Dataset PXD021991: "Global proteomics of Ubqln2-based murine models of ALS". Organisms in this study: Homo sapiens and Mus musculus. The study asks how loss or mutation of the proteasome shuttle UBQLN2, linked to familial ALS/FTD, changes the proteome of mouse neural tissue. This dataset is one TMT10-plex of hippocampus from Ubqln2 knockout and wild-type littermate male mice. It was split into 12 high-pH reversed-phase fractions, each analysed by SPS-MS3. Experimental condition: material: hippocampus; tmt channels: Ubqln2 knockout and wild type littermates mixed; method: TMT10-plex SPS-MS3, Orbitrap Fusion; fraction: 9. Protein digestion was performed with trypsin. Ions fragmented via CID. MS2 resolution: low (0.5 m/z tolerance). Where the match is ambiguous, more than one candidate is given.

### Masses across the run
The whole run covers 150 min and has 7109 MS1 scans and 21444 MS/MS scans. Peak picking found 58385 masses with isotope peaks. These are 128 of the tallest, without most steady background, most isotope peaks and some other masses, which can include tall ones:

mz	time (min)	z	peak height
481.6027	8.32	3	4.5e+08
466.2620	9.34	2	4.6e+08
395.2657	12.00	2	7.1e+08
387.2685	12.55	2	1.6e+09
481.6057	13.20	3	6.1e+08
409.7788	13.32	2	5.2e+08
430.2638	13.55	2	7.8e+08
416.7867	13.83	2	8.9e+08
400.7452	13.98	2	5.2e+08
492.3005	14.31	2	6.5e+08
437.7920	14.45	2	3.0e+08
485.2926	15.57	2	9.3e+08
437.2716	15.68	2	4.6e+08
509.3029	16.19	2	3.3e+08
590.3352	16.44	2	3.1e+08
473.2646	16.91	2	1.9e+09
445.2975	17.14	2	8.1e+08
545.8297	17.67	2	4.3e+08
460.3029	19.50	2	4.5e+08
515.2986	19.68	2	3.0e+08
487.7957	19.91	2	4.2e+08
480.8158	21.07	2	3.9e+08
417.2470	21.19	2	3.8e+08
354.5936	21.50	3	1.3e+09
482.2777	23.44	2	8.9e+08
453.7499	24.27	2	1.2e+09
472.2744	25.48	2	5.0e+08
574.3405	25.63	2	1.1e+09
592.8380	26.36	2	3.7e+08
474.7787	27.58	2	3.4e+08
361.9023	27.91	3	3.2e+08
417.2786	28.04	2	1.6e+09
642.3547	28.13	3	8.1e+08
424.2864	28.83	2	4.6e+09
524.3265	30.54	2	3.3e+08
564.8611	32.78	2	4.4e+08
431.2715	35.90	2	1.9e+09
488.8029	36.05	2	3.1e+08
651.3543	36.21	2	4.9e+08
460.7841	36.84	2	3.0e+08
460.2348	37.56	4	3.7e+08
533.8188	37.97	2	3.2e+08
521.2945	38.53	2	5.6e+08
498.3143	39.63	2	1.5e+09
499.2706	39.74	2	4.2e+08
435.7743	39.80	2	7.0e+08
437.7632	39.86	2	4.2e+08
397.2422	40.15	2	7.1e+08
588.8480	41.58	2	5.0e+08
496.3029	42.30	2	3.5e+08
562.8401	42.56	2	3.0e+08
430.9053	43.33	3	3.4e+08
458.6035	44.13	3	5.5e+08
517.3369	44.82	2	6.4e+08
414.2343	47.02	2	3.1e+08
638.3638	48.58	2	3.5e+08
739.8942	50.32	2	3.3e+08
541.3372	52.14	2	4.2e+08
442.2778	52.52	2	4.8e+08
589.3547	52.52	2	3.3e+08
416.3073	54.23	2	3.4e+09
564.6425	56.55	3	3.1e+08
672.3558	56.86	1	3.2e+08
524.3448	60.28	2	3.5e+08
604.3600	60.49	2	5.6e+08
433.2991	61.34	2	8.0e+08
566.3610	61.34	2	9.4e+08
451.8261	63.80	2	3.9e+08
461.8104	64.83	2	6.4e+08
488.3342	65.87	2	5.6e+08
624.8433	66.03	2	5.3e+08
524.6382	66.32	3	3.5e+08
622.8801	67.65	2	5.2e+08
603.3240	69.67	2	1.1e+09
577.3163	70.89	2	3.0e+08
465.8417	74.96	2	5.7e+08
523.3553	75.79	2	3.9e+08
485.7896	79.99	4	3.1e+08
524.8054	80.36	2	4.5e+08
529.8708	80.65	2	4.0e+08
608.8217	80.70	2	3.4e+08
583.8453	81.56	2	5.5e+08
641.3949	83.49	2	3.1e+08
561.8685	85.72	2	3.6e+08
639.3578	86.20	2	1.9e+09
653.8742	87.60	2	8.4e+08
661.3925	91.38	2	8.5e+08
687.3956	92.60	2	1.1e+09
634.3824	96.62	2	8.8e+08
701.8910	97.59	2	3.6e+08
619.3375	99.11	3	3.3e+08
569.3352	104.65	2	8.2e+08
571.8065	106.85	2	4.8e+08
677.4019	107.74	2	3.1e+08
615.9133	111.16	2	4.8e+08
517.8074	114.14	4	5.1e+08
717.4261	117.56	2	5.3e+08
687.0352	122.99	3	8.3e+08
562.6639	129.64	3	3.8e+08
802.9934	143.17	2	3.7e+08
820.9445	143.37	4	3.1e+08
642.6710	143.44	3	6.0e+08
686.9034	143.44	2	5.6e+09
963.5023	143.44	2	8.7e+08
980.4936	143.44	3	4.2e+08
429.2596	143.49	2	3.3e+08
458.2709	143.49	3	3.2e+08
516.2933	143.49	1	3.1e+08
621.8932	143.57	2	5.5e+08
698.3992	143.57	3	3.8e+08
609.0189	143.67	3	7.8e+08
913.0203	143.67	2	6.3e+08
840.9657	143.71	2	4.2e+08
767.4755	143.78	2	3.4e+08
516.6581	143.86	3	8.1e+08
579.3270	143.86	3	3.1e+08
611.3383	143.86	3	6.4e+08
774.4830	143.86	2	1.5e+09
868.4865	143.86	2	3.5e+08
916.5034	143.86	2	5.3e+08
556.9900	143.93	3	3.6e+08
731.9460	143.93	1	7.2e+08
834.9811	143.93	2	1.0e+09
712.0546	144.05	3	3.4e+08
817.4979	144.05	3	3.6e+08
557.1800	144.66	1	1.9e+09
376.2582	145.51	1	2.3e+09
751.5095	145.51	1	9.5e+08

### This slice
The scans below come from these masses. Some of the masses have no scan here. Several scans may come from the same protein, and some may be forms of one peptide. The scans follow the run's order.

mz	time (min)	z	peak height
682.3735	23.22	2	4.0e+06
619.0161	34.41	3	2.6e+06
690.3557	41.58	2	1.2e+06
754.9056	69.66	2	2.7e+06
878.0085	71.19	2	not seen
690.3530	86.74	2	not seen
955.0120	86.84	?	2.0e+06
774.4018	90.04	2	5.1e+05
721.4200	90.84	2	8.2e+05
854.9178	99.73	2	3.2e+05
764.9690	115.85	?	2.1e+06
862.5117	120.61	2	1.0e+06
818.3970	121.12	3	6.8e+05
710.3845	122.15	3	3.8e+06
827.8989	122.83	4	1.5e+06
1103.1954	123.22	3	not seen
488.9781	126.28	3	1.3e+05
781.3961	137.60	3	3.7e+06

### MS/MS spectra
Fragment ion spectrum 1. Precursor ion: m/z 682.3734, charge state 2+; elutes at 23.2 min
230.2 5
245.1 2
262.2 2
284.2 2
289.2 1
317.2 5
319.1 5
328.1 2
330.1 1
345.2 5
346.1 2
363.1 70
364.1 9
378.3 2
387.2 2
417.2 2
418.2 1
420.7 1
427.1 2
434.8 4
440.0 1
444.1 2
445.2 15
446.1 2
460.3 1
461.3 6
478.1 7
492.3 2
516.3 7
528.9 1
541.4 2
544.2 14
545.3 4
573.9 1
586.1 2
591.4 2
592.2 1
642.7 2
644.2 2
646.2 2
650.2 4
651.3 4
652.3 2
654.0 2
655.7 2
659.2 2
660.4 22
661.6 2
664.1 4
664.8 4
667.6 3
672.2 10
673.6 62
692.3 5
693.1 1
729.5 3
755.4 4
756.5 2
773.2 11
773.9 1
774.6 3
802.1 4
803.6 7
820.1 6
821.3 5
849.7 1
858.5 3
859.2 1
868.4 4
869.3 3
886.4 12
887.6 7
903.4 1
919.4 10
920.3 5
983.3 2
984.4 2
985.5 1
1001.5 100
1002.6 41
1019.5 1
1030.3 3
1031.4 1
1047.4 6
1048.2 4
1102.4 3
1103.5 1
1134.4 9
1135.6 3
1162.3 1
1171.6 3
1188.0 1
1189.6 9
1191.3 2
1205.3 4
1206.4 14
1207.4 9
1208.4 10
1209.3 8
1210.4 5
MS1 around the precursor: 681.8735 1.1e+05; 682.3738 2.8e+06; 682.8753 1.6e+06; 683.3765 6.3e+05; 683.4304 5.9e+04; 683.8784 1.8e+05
Rank 1: [+229.1629]-SQVQTIDTSR (0.99)
Assigned peaks:
- b1, 317.2
- y3-H2O, 345.2
- y3, 363.1
- y3 iso1, 364.1
- b2-H2O, 427.1
- b2, 445.2
- b2 iso1, 446.1
- y4, 478.1
- b3, 544.2
- b3 iso1, 545.3
- a4, 644.2
- b4, 672.2
- parent-H2O++, 673.6
- y6, 692.3
- y6 iso1, 693.1
- b5-H2O, 755.4
- b5-H2O iso1, 756.5
- b5, 773.2
- b6-H2O, 868.4
- b6, 886.4
- b6 iso1, 887.6
- y8, 919.4
- y8 iso1, 920.3
- b7, 1001.5
- b7 iso1, 1002.6
- y9, 1047.4
- y9 iso1, 1048.2
- b8, 1102.4
- b8 iso1, 1103.5
- b9-H2O, 1171.6
- b9, 1189.6

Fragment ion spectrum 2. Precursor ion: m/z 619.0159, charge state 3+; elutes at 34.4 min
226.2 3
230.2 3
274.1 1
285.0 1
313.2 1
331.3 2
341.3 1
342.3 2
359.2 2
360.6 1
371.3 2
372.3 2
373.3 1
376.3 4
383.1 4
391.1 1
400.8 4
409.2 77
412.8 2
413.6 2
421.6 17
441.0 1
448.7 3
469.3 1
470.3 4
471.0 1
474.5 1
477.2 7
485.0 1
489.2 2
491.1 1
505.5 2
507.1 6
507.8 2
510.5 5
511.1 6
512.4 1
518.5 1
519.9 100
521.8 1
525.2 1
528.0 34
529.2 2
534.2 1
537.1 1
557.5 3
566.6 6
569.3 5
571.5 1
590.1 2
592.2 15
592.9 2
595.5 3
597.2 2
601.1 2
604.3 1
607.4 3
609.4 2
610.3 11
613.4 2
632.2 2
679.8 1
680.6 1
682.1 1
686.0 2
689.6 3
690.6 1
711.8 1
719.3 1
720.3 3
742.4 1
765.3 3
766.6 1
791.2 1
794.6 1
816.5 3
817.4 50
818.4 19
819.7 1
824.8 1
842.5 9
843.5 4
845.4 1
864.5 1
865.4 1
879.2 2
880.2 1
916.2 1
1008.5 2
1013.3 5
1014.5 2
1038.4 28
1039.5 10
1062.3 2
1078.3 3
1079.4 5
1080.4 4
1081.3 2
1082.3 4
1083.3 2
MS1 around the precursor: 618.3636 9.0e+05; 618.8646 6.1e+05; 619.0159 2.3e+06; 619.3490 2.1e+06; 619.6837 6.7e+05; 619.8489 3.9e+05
Rank 1: TGDPNK[+229.1629]PVPQDTK[+229.1629] (0.99)
Assigned peaks:
- y1-NH3, 359.2
- y1, 376.3
- y5++, 409.2
- b6++, 421.6
- b7++, 470.3
- y2, 477.2
- y7++, 507.1
- b8++, 519.9
- y10+++, 528.0
- y3, 592.2
- b10++, 632.2
- y4, 720.3
- y5, 817.4
- y5 iso1, 818.4
- b6, 842.5
- b6 iso1, 843.5
- b8, 1038.4
- b8 iso1, 1039.5

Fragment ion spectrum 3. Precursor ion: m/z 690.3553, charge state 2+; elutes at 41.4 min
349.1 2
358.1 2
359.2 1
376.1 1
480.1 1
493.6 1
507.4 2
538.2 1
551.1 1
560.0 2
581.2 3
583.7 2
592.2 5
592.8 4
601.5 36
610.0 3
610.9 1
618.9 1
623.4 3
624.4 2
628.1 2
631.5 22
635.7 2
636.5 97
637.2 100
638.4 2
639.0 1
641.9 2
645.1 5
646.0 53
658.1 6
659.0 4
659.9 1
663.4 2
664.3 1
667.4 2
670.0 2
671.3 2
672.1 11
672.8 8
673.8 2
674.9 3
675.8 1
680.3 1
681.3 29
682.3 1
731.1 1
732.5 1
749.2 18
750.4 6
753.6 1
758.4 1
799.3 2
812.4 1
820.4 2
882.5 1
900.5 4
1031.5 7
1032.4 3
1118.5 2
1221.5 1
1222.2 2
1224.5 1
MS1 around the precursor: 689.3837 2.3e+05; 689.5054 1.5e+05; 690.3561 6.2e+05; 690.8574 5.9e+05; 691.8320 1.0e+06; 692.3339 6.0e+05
Rank 1: [+229.1629]-QTTAPATMSTAA (0.99)
Assigned peaks:
- y4, 349.1
- b1, 358.1
- y6, 581.2
- b4, 631.5
- parent-H2O++, 681.3
- y8, 749.2
- b7, 900.5
- b8, 1031.5
- b8 iso1, 1032.4

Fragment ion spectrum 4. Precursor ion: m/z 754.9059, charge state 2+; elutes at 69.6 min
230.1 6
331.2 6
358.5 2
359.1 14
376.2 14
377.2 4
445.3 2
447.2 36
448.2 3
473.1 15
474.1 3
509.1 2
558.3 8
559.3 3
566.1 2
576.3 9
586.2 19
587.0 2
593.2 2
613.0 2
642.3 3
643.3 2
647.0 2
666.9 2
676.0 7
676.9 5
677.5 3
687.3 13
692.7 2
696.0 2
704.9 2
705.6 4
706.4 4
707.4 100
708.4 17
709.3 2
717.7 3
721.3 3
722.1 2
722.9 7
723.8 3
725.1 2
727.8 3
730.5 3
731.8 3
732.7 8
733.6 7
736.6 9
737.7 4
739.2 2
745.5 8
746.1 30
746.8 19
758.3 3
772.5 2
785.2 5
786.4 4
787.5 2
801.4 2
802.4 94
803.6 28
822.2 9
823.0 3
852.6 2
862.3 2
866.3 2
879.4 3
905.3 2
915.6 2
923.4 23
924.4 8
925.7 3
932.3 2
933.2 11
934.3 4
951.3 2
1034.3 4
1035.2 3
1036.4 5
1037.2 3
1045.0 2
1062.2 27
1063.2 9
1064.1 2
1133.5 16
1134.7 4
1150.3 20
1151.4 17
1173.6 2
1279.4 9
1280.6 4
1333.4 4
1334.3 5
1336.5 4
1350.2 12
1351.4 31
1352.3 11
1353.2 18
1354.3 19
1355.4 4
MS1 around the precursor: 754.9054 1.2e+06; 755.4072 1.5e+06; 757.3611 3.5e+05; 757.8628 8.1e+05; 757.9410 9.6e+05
Rank 1: [+229.1629]-ENLTDMEAK[+229.1629] (0.99)
Assigned peaks:
- a1, 331.2
- b1, 359.1
- y1, 376.2
- y1 iso1, 377.2
- a2, 445.3
- y2, 447.2
- y2 iso1, 448.2
- b2, 473.1
- b2 iso1, 474.1
- y3, 576.3
- b3, 586.2
- b3 iso1, 587.0
- b4, 687.3
- y4, 707.4
- y4 iso1, 708.4
- parent-H2O++, 746.1
- b5, 802.4
- y5, 822.2
- y6, 923.4
- y6 iso1, 924.4
- b6, 933.2
- b6 iso1, 934.3
- y7, 1036.4
- y7 iso1, 1037.2
- b7, 1062.2
- b7 iso1, 1063.2
- b8, 1133.5
- y8, 1150.3
- y8 iso1, 1151.4

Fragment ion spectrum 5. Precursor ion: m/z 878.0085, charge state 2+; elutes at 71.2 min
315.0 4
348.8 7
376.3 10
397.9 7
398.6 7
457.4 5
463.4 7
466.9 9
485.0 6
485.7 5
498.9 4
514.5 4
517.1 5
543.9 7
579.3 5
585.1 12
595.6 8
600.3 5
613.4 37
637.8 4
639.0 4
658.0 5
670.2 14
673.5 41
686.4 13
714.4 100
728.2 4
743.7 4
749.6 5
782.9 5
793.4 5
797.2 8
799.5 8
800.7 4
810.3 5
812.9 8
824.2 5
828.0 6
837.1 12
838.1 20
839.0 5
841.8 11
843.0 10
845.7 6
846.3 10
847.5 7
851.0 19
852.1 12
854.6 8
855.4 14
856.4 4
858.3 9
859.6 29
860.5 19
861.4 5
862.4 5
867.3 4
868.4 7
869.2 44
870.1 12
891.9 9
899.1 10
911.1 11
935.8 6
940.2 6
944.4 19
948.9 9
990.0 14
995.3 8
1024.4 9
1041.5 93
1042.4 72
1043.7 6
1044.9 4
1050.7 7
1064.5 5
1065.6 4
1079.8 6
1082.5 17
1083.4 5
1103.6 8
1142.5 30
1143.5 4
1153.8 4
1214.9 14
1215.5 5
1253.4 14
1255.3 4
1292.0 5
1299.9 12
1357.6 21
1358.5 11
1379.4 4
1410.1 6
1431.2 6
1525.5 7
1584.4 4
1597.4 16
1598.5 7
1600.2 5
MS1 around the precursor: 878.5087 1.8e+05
Rank 1: not identified

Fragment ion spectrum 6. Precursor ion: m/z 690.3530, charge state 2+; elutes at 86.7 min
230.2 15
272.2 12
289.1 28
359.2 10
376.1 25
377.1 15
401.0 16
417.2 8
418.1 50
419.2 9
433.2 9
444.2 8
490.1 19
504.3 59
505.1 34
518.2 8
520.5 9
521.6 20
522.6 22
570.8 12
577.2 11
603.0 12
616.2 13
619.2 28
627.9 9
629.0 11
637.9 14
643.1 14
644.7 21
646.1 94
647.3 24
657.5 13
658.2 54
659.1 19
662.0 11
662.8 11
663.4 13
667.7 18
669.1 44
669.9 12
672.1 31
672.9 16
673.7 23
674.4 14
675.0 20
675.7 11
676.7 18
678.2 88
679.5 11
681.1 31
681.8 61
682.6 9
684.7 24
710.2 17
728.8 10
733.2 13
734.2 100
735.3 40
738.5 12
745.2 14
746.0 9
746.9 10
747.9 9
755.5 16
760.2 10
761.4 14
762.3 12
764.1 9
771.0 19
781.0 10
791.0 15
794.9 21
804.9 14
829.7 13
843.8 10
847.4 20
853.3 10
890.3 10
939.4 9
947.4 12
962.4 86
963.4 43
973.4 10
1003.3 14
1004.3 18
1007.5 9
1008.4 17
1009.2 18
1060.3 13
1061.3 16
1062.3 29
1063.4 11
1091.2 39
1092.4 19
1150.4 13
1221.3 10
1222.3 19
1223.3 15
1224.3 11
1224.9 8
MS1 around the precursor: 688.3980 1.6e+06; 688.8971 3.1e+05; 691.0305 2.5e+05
Rank 1: [+229.1629]-FIEDLDENR (0.99)
Assigned peaks:
- y2, 289.1
- y3, 418.1
- y3 iso1, 419.2
- b2, 490.1
- b3, 619.2
- y5, 646.1
- y5 iso1, 647.3
- parent-H2O++, 681.1
- b4, 734.2
- b4 iso1, 735.3
- y6, 761.4
- b5, 847.4
- y7, 890.3
- b6, 962.4
- b6 iso1, 963.4
- y8, 1003.3
- b7, 1091.2
- b7 iso1, 1092.4

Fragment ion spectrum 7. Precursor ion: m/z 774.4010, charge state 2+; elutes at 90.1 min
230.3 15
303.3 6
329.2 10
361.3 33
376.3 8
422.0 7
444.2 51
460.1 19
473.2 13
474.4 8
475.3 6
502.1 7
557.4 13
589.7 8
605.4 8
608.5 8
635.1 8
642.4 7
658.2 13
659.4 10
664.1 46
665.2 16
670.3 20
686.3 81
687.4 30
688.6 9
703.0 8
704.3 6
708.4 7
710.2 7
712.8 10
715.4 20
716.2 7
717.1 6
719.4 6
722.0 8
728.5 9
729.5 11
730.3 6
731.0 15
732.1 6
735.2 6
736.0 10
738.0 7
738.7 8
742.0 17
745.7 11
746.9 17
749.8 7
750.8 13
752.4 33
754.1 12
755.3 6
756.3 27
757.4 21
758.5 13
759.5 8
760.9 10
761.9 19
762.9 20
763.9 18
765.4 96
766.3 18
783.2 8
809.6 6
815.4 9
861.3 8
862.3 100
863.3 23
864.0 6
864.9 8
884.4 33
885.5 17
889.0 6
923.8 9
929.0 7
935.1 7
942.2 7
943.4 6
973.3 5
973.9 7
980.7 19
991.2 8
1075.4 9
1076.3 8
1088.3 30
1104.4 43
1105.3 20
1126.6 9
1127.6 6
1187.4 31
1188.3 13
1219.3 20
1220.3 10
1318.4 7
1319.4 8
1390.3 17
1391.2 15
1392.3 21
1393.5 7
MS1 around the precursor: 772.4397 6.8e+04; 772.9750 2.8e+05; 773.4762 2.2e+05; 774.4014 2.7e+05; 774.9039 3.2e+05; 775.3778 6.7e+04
Rank 1: [+229.1629]-TEPLVDLESC[+57.0215]R (0.30); anything else (0.70)
Assigned peaks:
- a1, 303.3
- y3, 422.0
- b2, 460.1
- a4, 642.4
- y5, 664.1
- y5 iso1, 665.2
- b4, 670.3
- parent-H2O++, 765.4
- y7-NH3, 861.3
- b6, 884.4
- b6 iso1, 885.5
- y9, 1088.3
- b8, 1126.6
- b8 iso1, 1127.6

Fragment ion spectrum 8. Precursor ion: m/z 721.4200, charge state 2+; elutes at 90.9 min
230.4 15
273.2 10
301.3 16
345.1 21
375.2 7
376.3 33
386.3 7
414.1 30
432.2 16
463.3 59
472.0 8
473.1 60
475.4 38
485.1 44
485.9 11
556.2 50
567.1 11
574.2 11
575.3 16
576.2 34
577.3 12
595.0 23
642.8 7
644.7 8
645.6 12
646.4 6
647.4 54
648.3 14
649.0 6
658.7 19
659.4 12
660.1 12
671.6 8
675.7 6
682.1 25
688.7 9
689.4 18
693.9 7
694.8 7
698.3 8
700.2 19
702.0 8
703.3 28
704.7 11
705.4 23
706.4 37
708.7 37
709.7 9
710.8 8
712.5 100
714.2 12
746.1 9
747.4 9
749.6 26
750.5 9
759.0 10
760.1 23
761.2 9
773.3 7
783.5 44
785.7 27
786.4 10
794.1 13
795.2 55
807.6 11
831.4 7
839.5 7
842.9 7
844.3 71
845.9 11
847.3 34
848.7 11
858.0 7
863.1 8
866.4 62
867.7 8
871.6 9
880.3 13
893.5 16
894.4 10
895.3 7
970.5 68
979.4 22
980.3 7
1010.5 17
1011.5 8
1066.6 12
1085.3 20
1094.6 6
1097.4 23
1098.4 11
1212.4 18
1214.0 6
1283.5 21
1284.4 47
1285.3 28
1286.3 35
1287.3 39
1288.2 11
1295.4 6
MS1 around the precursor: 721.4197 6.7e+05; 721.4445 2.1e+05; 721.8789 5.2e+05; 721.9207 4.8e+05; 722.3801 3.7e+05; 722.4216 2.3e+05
Rank 1: [+229.1629]-DSYSLALSK[+229.1629] (0.99)
Assigned peaks:
- b1, 345.1
- y1, 376.3
- b2-H2O, 414.1
- b2, 432.2
- y2, 463.3
- a3, 567.1
- y3, 576.2
- b3, 595.0
- y4, 647.4
- y4 iso1, 648.3
- b4, 682.1
- parent-H2O++, 712.5
- b5, 795.2
- y6, 847.3
- b6, 866.4
- b7, 979.4
- b7 iso1, 980.3
- y7, 1010.5
- y7 iso1, 1011.5
- b8, 1066.6

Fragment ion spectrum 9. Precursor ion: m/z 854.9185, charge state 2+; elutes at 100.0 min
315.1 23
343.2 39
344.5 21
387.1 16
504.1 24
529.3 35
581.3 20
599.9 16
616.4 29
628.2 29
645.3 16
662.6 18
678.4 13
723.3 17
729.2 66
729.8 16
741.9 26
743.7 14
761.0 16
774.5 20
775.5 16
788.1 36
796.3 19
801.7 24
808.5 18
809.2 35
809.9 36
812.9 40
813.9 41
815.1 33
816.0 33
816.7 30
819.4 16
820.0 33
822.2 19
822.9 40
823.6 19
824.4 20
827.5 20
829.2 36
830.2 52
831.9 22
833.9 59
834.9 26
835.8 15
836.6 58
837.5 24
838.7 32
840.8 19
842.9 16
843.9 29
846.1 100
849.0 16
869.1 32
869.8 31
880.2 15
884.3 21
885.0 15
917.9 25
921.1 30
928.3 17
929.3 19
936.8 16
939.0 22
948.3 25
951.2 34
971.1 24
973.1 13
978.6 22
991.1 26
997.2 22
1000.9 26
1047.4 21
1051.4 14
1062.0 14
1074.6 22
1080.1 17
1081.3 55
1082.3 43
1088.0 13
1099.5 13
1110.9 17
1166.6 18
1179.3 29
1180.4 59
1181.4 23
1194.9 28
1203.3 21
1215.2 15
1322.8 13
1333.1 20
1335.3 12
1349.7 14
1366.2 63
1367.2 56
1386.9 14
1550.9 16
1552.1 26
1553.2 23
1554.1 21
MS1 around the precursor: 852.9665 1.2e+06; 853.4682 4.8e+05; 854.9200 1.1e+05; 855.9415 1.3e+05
Rank 1: [+229.1629]-LWVC[+57.0215]C[+57.0215]VC[+57.0215]QQAR (0.99)
Assigned peaks:
- a1, 315.1
- b1, 343.2
- b2, 529.3
- b3, 628.2
- b4, 788.1
- parent-H2O++, 846.1
- y7, 921.1
- b5, 948.3
- b6, 1047.4
- y8, 1081.3
- y8 iso1, 1082.3
- y9, 1180.4
- y9 iso1, 1181.4
- b8, 1335.3
- y10, 1366.2
- y10 iso1, 1367.2

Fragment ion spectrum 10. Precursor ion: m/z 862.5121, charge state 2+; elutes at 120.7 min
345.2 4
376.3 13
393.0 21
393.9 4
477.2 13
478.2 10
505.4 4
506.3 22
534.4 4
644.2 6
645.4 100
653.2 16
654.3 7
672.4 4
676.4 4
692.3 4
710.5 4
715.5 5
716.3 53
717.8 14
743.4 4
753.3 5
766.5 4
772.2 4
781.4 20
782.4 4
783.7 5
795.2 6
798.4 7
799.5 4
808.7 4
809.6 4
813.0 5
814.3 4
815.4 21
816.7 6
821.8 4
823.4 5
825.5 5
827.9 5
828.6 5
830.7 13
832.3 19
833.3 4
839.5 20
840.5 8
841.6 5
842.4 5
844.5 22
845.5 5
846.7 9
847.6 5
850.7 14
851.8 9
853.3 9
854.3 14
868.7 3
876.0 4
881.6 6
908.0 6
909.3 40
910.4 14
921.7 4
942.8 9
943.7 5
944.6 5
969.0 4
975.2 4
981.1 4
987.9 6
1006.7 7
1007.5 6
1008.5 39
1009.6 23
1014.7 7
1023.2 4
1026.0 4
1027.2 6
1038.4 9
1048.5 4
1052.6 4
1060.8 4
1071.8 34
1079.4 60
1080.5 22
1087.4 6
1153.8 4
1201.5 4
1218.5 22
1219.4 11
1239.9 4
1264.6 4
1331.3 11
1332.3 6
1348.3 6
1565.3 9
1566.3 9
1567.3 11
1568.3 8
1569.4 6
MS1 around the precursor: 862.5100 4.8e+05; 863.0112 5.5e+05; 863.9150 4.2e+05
Rank 1: [+229.1629]-YIFGAQVAPATK[+229.1629] (0.99)
Assigned peaks:
- y1, 376.3
- b1, 393.0
- b1 iso1, 393.9
- y2, 477.2
- b2, 506.3
- y4, 645.4
- b3, 653.2
- b3 iso1, 654.3
- b4-H2O, 692.3
- y5, 716.3
- a5, 753.3
- b5, 781.4
- b5 iso1, 782.4
- y6-NH3, 798.4
- y6-NH3 iso1, 799.5
- y6, 815.4
- parent-H2O++, 853.3
- b6, 909.3
- b6 iso1, 910.4
- b7, 1008.5
- b7 iso1, 1009.6
- y9, 1071.8
- b8, 1079.4
- b8 iso1, 1080.5
- y10-NH3, 1201.5
- y10, 1218.5
- y10 iso1, 1219.4

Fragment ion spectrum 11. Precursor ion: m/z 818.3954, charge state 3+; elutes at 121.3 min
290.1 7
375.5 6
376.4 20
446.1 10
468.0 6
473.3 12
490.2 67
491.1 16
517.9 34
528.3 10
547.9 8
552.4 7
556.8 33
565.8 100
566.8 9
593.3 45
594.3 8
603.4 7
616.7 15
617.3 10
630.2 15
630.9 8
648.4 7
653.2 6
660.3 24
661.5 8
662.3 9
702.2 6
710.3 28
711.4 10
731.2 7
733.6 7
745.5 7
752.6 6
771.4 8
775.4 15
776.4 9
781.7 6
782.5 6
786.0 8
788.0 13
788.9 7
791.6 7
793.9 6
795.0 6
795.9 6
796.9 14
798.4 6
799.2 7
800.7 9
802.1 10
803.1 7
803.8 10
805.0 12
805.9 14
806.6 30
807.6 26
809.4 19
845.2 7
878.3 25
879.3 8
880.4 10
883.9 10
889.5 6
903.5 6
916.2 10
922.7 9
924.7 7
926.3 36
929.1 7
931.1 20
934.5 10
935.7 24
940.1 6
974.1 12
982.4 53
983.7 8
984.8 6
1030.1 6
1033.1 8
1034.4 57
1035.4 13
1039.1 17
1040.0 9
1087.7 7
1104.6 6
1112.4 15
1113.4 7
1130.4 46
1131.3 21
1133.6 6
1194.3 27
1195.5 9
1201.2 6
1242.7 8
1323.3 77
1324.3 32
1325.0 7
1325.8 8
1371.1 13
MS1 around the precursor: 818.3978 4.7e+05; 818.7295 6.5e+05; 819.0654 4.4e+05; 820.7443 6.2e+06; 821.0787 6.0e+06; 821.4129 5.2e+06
Rank 1: [+229.1629]-SEFPGMGVC[+57.0215]EPEEDGLNK[+229.1629] (0.99)
Assigned peaks:
- y1, 376.4
- b2, 446.1
- y2, 490.2
- y2 iso1, 491.1
- y8++, 565.8
- b3, 593.3
- b3 iso1, 594.3
- y3, 603.4
- y9++, 630.2
- y4, 660.3
- y4 iso1, 661.5
- b10++ or a4, 662.3
- y10++, 710.3
- y5 or b12++, 775.4
- b6, 878.3
- b6 iso1, 879.3
- b15++, 926.3
- y15++, 931.1
- b16++, 982.4
- b8, 1034.4
- b8 iso1, 1035.4
- y8-H2O, 1112.4
- y8, 1130.4
- y8 iso1, 1131.3
- b9, 1194.3
- b9 iso1, 1195.5
- b10, 1323.3
- b10 iso1, 1324.3

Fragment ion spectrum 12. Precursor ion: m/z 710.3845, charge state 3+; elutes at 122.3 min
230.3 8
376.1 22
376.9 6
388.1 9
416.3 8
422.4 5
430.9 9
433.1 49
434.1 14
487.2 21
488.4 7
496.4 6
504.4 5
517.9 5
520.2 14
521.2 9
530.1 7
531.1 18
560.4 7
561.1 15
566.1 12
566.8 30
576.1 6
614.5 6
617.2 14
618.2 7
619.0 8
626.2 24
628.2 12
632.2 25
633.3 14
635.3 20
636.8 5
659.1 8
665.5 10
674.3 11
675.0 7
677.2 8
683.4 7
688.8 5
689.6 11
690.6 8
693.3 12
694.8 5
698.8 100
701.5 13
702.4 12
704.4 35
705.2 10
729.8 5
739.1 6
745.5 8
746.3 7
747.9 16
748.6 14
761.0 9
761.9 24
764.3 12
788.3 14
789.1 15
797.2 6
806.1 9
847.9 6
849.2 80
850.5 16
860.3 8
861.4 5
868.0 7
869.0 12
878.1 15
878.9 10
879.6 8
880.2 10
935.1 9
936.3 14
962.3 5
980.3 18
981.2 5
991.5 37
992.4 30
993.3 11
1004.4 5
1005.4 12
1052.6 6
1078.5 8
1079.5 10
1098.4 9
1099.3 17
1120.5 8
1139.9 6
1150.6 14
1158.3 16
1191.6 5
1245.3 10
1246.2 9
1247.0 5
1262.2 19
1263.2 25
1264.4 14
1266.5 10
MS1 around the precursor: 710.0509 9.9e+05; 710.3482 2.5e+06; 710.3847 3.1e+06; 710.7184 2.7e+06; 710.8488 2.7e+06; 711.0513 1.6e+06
Rank 1: [+229.1629]-GLYLTTISATDEDSGK[+229.1629] (0.99)
Assigned peaks:
- y1, 376.1
- y2, 433.1
- y2 iso1, 434.1
- y3, 520.2
- y10++ or b10++, 626.2
- y4, 635.3
- b11-H2O++, 674.3
- b11++, 683.4
- parent-H2O+++, 704.4
- b12++, 747.9
- y5, 764.3
- b14++, 849.2
- b6-H2O, 860.3
- b6-H2O iso1, 861.4
- y7-H2O, 962.3
- y7, 980.3
- y7 iso1, 981.2
- b7, 991.5
- b8, 1078.5

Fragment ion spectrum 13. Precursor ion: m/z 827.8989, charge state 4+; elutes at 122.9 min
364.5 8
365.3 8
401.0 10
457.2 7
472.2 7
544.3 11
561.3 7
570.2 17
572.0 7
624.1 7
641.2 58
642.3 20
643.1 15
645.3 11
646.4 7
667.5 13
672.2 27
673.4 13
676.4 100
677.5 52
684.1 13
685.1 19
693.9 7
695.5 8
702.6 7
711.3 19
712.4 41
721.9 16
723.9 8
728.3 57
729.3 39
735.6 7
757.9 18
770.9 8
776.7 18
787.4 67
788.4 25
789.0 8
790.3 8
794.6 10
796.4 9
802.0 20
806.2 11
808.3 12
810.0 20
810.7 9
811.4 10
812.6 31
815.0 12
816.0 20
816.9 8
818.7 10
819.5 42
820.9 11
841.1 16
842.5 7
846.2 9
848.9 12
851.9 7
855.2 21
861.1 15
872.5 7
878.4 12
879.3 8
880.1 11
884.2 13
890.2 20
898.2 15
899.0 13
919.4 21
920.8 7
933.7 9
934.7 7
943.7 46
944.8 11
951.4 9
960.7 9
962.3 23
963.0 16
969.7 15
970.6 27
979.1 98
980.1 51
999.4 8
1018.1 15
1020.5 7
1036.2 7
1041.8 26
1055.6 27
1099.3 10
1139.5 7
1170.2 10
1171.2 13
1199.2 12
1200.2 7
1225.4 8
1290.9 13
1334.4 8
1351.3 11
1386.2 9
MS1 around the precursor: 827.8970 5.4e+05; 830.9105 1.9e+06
Rank 1: [+229.1629]-LETVDPGGGGSWGADQEAPDPNSLSPSPQGR selected as M+1 (0.99)
Assigned peaks:
- y4, 457.2
- b2, 472.2
- y5, 544.3
- y6, 641.2
- y6 iso1, 642.3
- b4, 672.2
- b4 iso1, 673.4
- y13++, 676.4
- y7-NH3, 711.3
- y7, 728.3
- y15++, 776.7
- b5, 787.4
- b5 iso1, 788.4
- b15++, 815.0
- b6, 884.2
- y17++, 898.2
- y18++, 933.7
- b17++, 943.7
- b18++, 979.1
- y11, 1139.5
- b24++, 1290.9

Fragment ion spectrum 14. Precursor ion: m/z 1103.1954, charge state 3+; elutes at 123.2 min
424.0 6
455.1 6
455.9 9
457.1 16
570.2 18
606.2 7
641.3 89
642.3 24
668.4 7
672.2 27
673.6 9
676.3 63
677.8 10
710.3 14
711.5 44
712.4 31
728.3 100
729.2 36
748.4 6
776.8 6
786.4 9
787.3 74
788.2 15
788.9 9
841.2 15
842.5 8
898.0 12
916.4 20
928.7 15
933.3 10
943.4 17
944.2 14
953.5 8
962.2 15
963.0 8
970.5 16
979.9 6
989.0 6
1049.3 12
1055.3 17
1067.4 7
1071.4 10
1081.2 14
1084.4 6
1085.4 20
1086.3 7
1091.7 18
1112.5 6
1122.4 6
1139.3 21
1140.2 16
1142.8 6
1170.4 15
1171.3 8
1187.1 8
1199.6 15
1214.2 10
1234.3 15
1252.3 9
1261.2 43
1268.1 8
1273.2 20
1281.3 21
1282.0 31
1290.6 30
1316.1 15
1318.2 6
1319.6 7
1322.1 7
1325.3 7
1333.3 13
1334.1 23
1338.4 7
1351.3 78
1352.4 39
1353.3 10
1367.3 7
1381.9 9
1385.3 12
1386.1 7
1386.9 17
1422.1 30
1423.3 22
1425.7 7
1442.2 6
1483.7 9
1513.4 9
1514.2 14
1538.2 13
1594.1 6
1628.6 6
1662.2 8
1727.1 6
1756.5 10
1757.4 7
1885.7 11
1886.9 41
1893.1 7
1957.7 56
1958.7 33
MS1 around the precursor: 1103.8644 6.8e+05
Rank 1: [+229.1629]-LETVDPGGGGSWGADQEAPDPNSLSPSPQGR (0.99)
Assigned peaks:
- y4, 457.1
- y11++, 570.2
- y6, 641.3
- y6 iso1, 642.3
- b4, 672.2
- y13++, 676.3
- y7, 728.3
- y7 iso1, 729.2
- y15++, 776.8
- b5, 787.3
- b5 iso1, 788.2
- y17++, 898.0
- y18++, 933.3
- b17++, 943.4
- y19++, 962.2
- b9 or y20++, 1055.3
- b20++, 1085.4
- b10, 1112.5
- y11-NH3, 1122.4
- y11, 1139.3
- y11 iso1, 1140.2
- b11, 1199.6
- b23++, 1234.3
- y26++, 1261.2
- b24++, 1290.6
- b25++, 1334.1
- b15, 1628.6
- b17, 1885.7

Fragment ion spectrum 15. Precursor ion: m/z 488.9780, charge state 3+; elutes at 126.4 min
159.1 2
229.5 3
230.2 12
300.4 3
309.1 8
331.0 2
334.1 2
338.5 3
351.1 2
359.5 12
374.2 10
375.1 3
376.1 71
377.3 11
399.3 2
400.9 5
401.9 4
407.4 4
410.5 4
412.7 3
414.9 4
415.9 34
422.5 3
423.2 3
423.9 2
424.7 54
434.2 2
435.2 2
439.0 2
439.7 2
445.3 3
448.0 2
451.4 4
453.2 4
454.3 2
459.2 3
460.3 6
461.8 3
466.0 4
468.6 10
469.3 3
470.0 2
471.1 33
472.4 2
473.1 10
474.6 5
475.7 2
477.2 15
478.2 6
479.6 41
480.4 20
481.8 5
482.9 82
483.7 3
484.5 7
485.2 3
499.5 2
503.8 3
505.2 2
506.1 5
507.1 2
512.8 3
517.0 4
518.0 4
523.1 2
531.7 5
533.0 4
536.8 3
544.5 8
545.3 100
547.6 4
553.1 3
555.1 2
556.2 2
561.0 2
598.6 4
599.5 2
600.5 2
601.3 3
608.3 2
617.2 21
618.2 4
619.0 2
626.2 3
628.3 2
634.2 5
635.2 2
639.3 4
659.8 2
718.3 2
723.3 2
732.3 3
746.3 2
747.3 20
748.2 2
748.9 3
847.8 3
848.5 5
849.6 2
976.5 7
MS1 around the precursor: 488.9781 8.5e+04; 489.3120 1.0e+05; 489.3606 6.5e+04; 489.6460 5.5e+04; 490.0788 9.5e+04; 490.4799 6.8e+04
Rank 1: [+229.1629]-YIQLTQLK[+229.1629] (0.99)
Assigned peaks:
- y4++, 359.5
- b4++, 374.2
- y1, 376.1
- y1 iso1, 377.3
- y5++ or b5-H2O++, 415.9
- b5++, 424.7
- y2-H2O or y6-H2O++, 471.1
- parent-H2O+++, 482.9
- b2, 506.1
- b7++, 545.3
- y3, 617.2
- y3 iso1, 618.2
- b3, 634.2
- b3 iso1, 635.2
- y4, 718.3
- b4, 747.3
- b4 iso1, 748.2
- b6, 976.5

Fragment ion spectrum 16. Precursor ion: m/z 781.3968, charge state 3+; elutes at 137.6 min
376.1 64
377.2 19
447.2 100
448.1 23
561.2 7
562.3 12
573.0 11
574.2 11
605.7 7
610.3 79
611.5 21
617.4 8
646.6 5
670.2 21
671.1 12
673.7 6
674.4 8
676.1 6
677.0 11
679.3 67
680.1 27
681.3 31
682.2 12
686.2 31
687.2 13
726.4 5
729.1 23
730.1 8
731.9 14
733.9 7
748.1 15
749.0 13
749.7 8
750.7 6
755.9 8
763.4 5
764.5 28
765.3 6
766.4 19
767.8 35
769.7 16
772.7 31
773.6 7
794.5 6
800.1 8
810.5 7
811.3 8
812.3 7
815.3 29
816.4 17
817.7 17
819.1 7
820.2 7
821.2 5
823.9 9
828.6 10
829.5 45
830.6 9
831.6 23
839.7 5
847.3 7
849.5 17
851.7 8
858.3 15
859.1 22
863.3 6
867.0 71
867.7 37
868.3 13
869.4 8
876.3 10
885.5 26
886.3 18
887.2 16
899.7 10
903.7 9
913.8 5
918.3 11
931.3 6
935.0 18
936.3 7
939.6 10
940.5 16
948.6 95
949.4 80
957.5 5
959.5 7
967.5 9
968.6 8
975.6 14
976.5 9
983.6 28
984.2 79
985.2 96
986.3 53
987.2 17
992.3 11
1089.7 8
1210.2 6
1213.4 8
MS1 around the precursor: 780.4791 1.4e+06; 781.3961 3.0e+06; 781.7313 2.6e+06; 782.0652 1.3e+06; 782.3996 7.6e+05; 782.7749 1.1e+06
Rank 1: TTEQLIEAVNNGDFEAYAK[+229.1629] (0.99)
Assigned peaks:
- y1, 376.1
- y1 iso1, 377.2
- y2, 447.2
- y2 iso1, 448.1
- y3, 610.3
- y3 iso1, 611.5
- y10++, 679.3
- y4, 681.3
- y4 iso1, 682.2
- b6, 686.2
- b6 iso1, 687.2
- y12++, 764.5
- b7, 815.3
- b7 iso1, 816.4
- b16++, 867.0
- b8-H2O, 868.3
- y14++, 885.5
- b8, 886.3
- b17++, 948.6
- y6, 957.5
- b18++, 984.2
- b11, 1213.4

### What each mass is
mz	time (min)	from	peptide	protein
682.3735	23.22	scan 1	[+229.1629]-SQVQTIDTSR	Myrip
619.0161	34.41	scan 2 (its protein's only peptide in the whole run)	TGDPNK[+229.1629]PVPQDTK[+229.1629]	Nlgn3 (rests on one peptide)
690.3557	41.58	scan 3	[+229.1629]-QTTAPATMSTAA	Camk2b
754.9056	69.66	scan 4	[+229.1629]-ENLTDMEAK[+229.1629]	Clip1
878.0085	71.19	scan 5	not assigned	-
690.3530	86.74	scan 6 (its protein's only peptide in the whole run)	[+229.1629]-FIEDLDENR	Il1rapl1 (rests on one peptide)
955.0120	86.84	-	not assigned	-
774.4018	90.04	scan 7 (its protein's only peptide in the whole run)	[+229.1629]-TEPLVDLESC[+57.0215]R (only a guess)	Unc80, if the peptide is right (rests on one peptide)
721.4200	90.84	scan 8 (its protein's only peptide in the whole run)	[+229.1629]-DSYSLALSK[+229.1629]	Kcnt1 (rests on one peptide)
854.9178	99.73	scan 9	[+229.1629]-LWVC[+57.0215]C[+57.0215]VC[+57.0215]QQAR	Myrip
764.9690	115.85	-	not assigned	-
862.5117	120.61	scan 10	[+229.1629]-YIFGAQVAPATK[+229.1629]	PCDH9
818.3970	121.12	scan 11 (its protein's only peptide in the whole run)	[+229.1629]-SEFPGMGVC[+57.0215]EPEEDGLNK[+229.1629]	Zhx3 (rests on one peptide)
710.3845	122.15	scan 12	[+229.1629]-GLYLTTISATDEDSGK[+229.1629]	PCDH9
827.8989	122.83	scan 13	[+229.1629]-LETVDPGGGGSWGADQEAPDPNSLSPSPQGR selected as M+1	Inpp5j
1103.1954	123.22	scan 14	[+229.1629]-LETVDPGGGGSWGADQEAPDPNSLSPSPQGR	Inpp5j
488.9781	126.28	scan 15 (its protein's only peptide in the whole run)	[+229.1629]-YIQLTQLK[+229.1629]	Ttc9b (rests on one peptide)
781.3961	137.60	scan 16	TTEQLIEAVNNGDFEAYAK[+229.1629]	Camk2b

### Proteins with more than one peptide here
- Scans 1 and 9: 2 peptides of Rab effector MyRIP (Myrip, Q8K3I4). These scans cover residues 101-111 and 785-794 of its 856 residues.
- Scans 3 and 16: 2 peptides of Calcium/calmodulin-dependent protein kinase type II subunit beta (Camk2b, P28652). These scans cover residues 319-330 and 417-435 of its 542 residues.
- Scans 10 and 12: 2 peptides of Protocadherin-9 (PCDH9, Q9HC56, Homo sapiens). These scans cover residues 289-300 and 485-500 of its 1237 residues.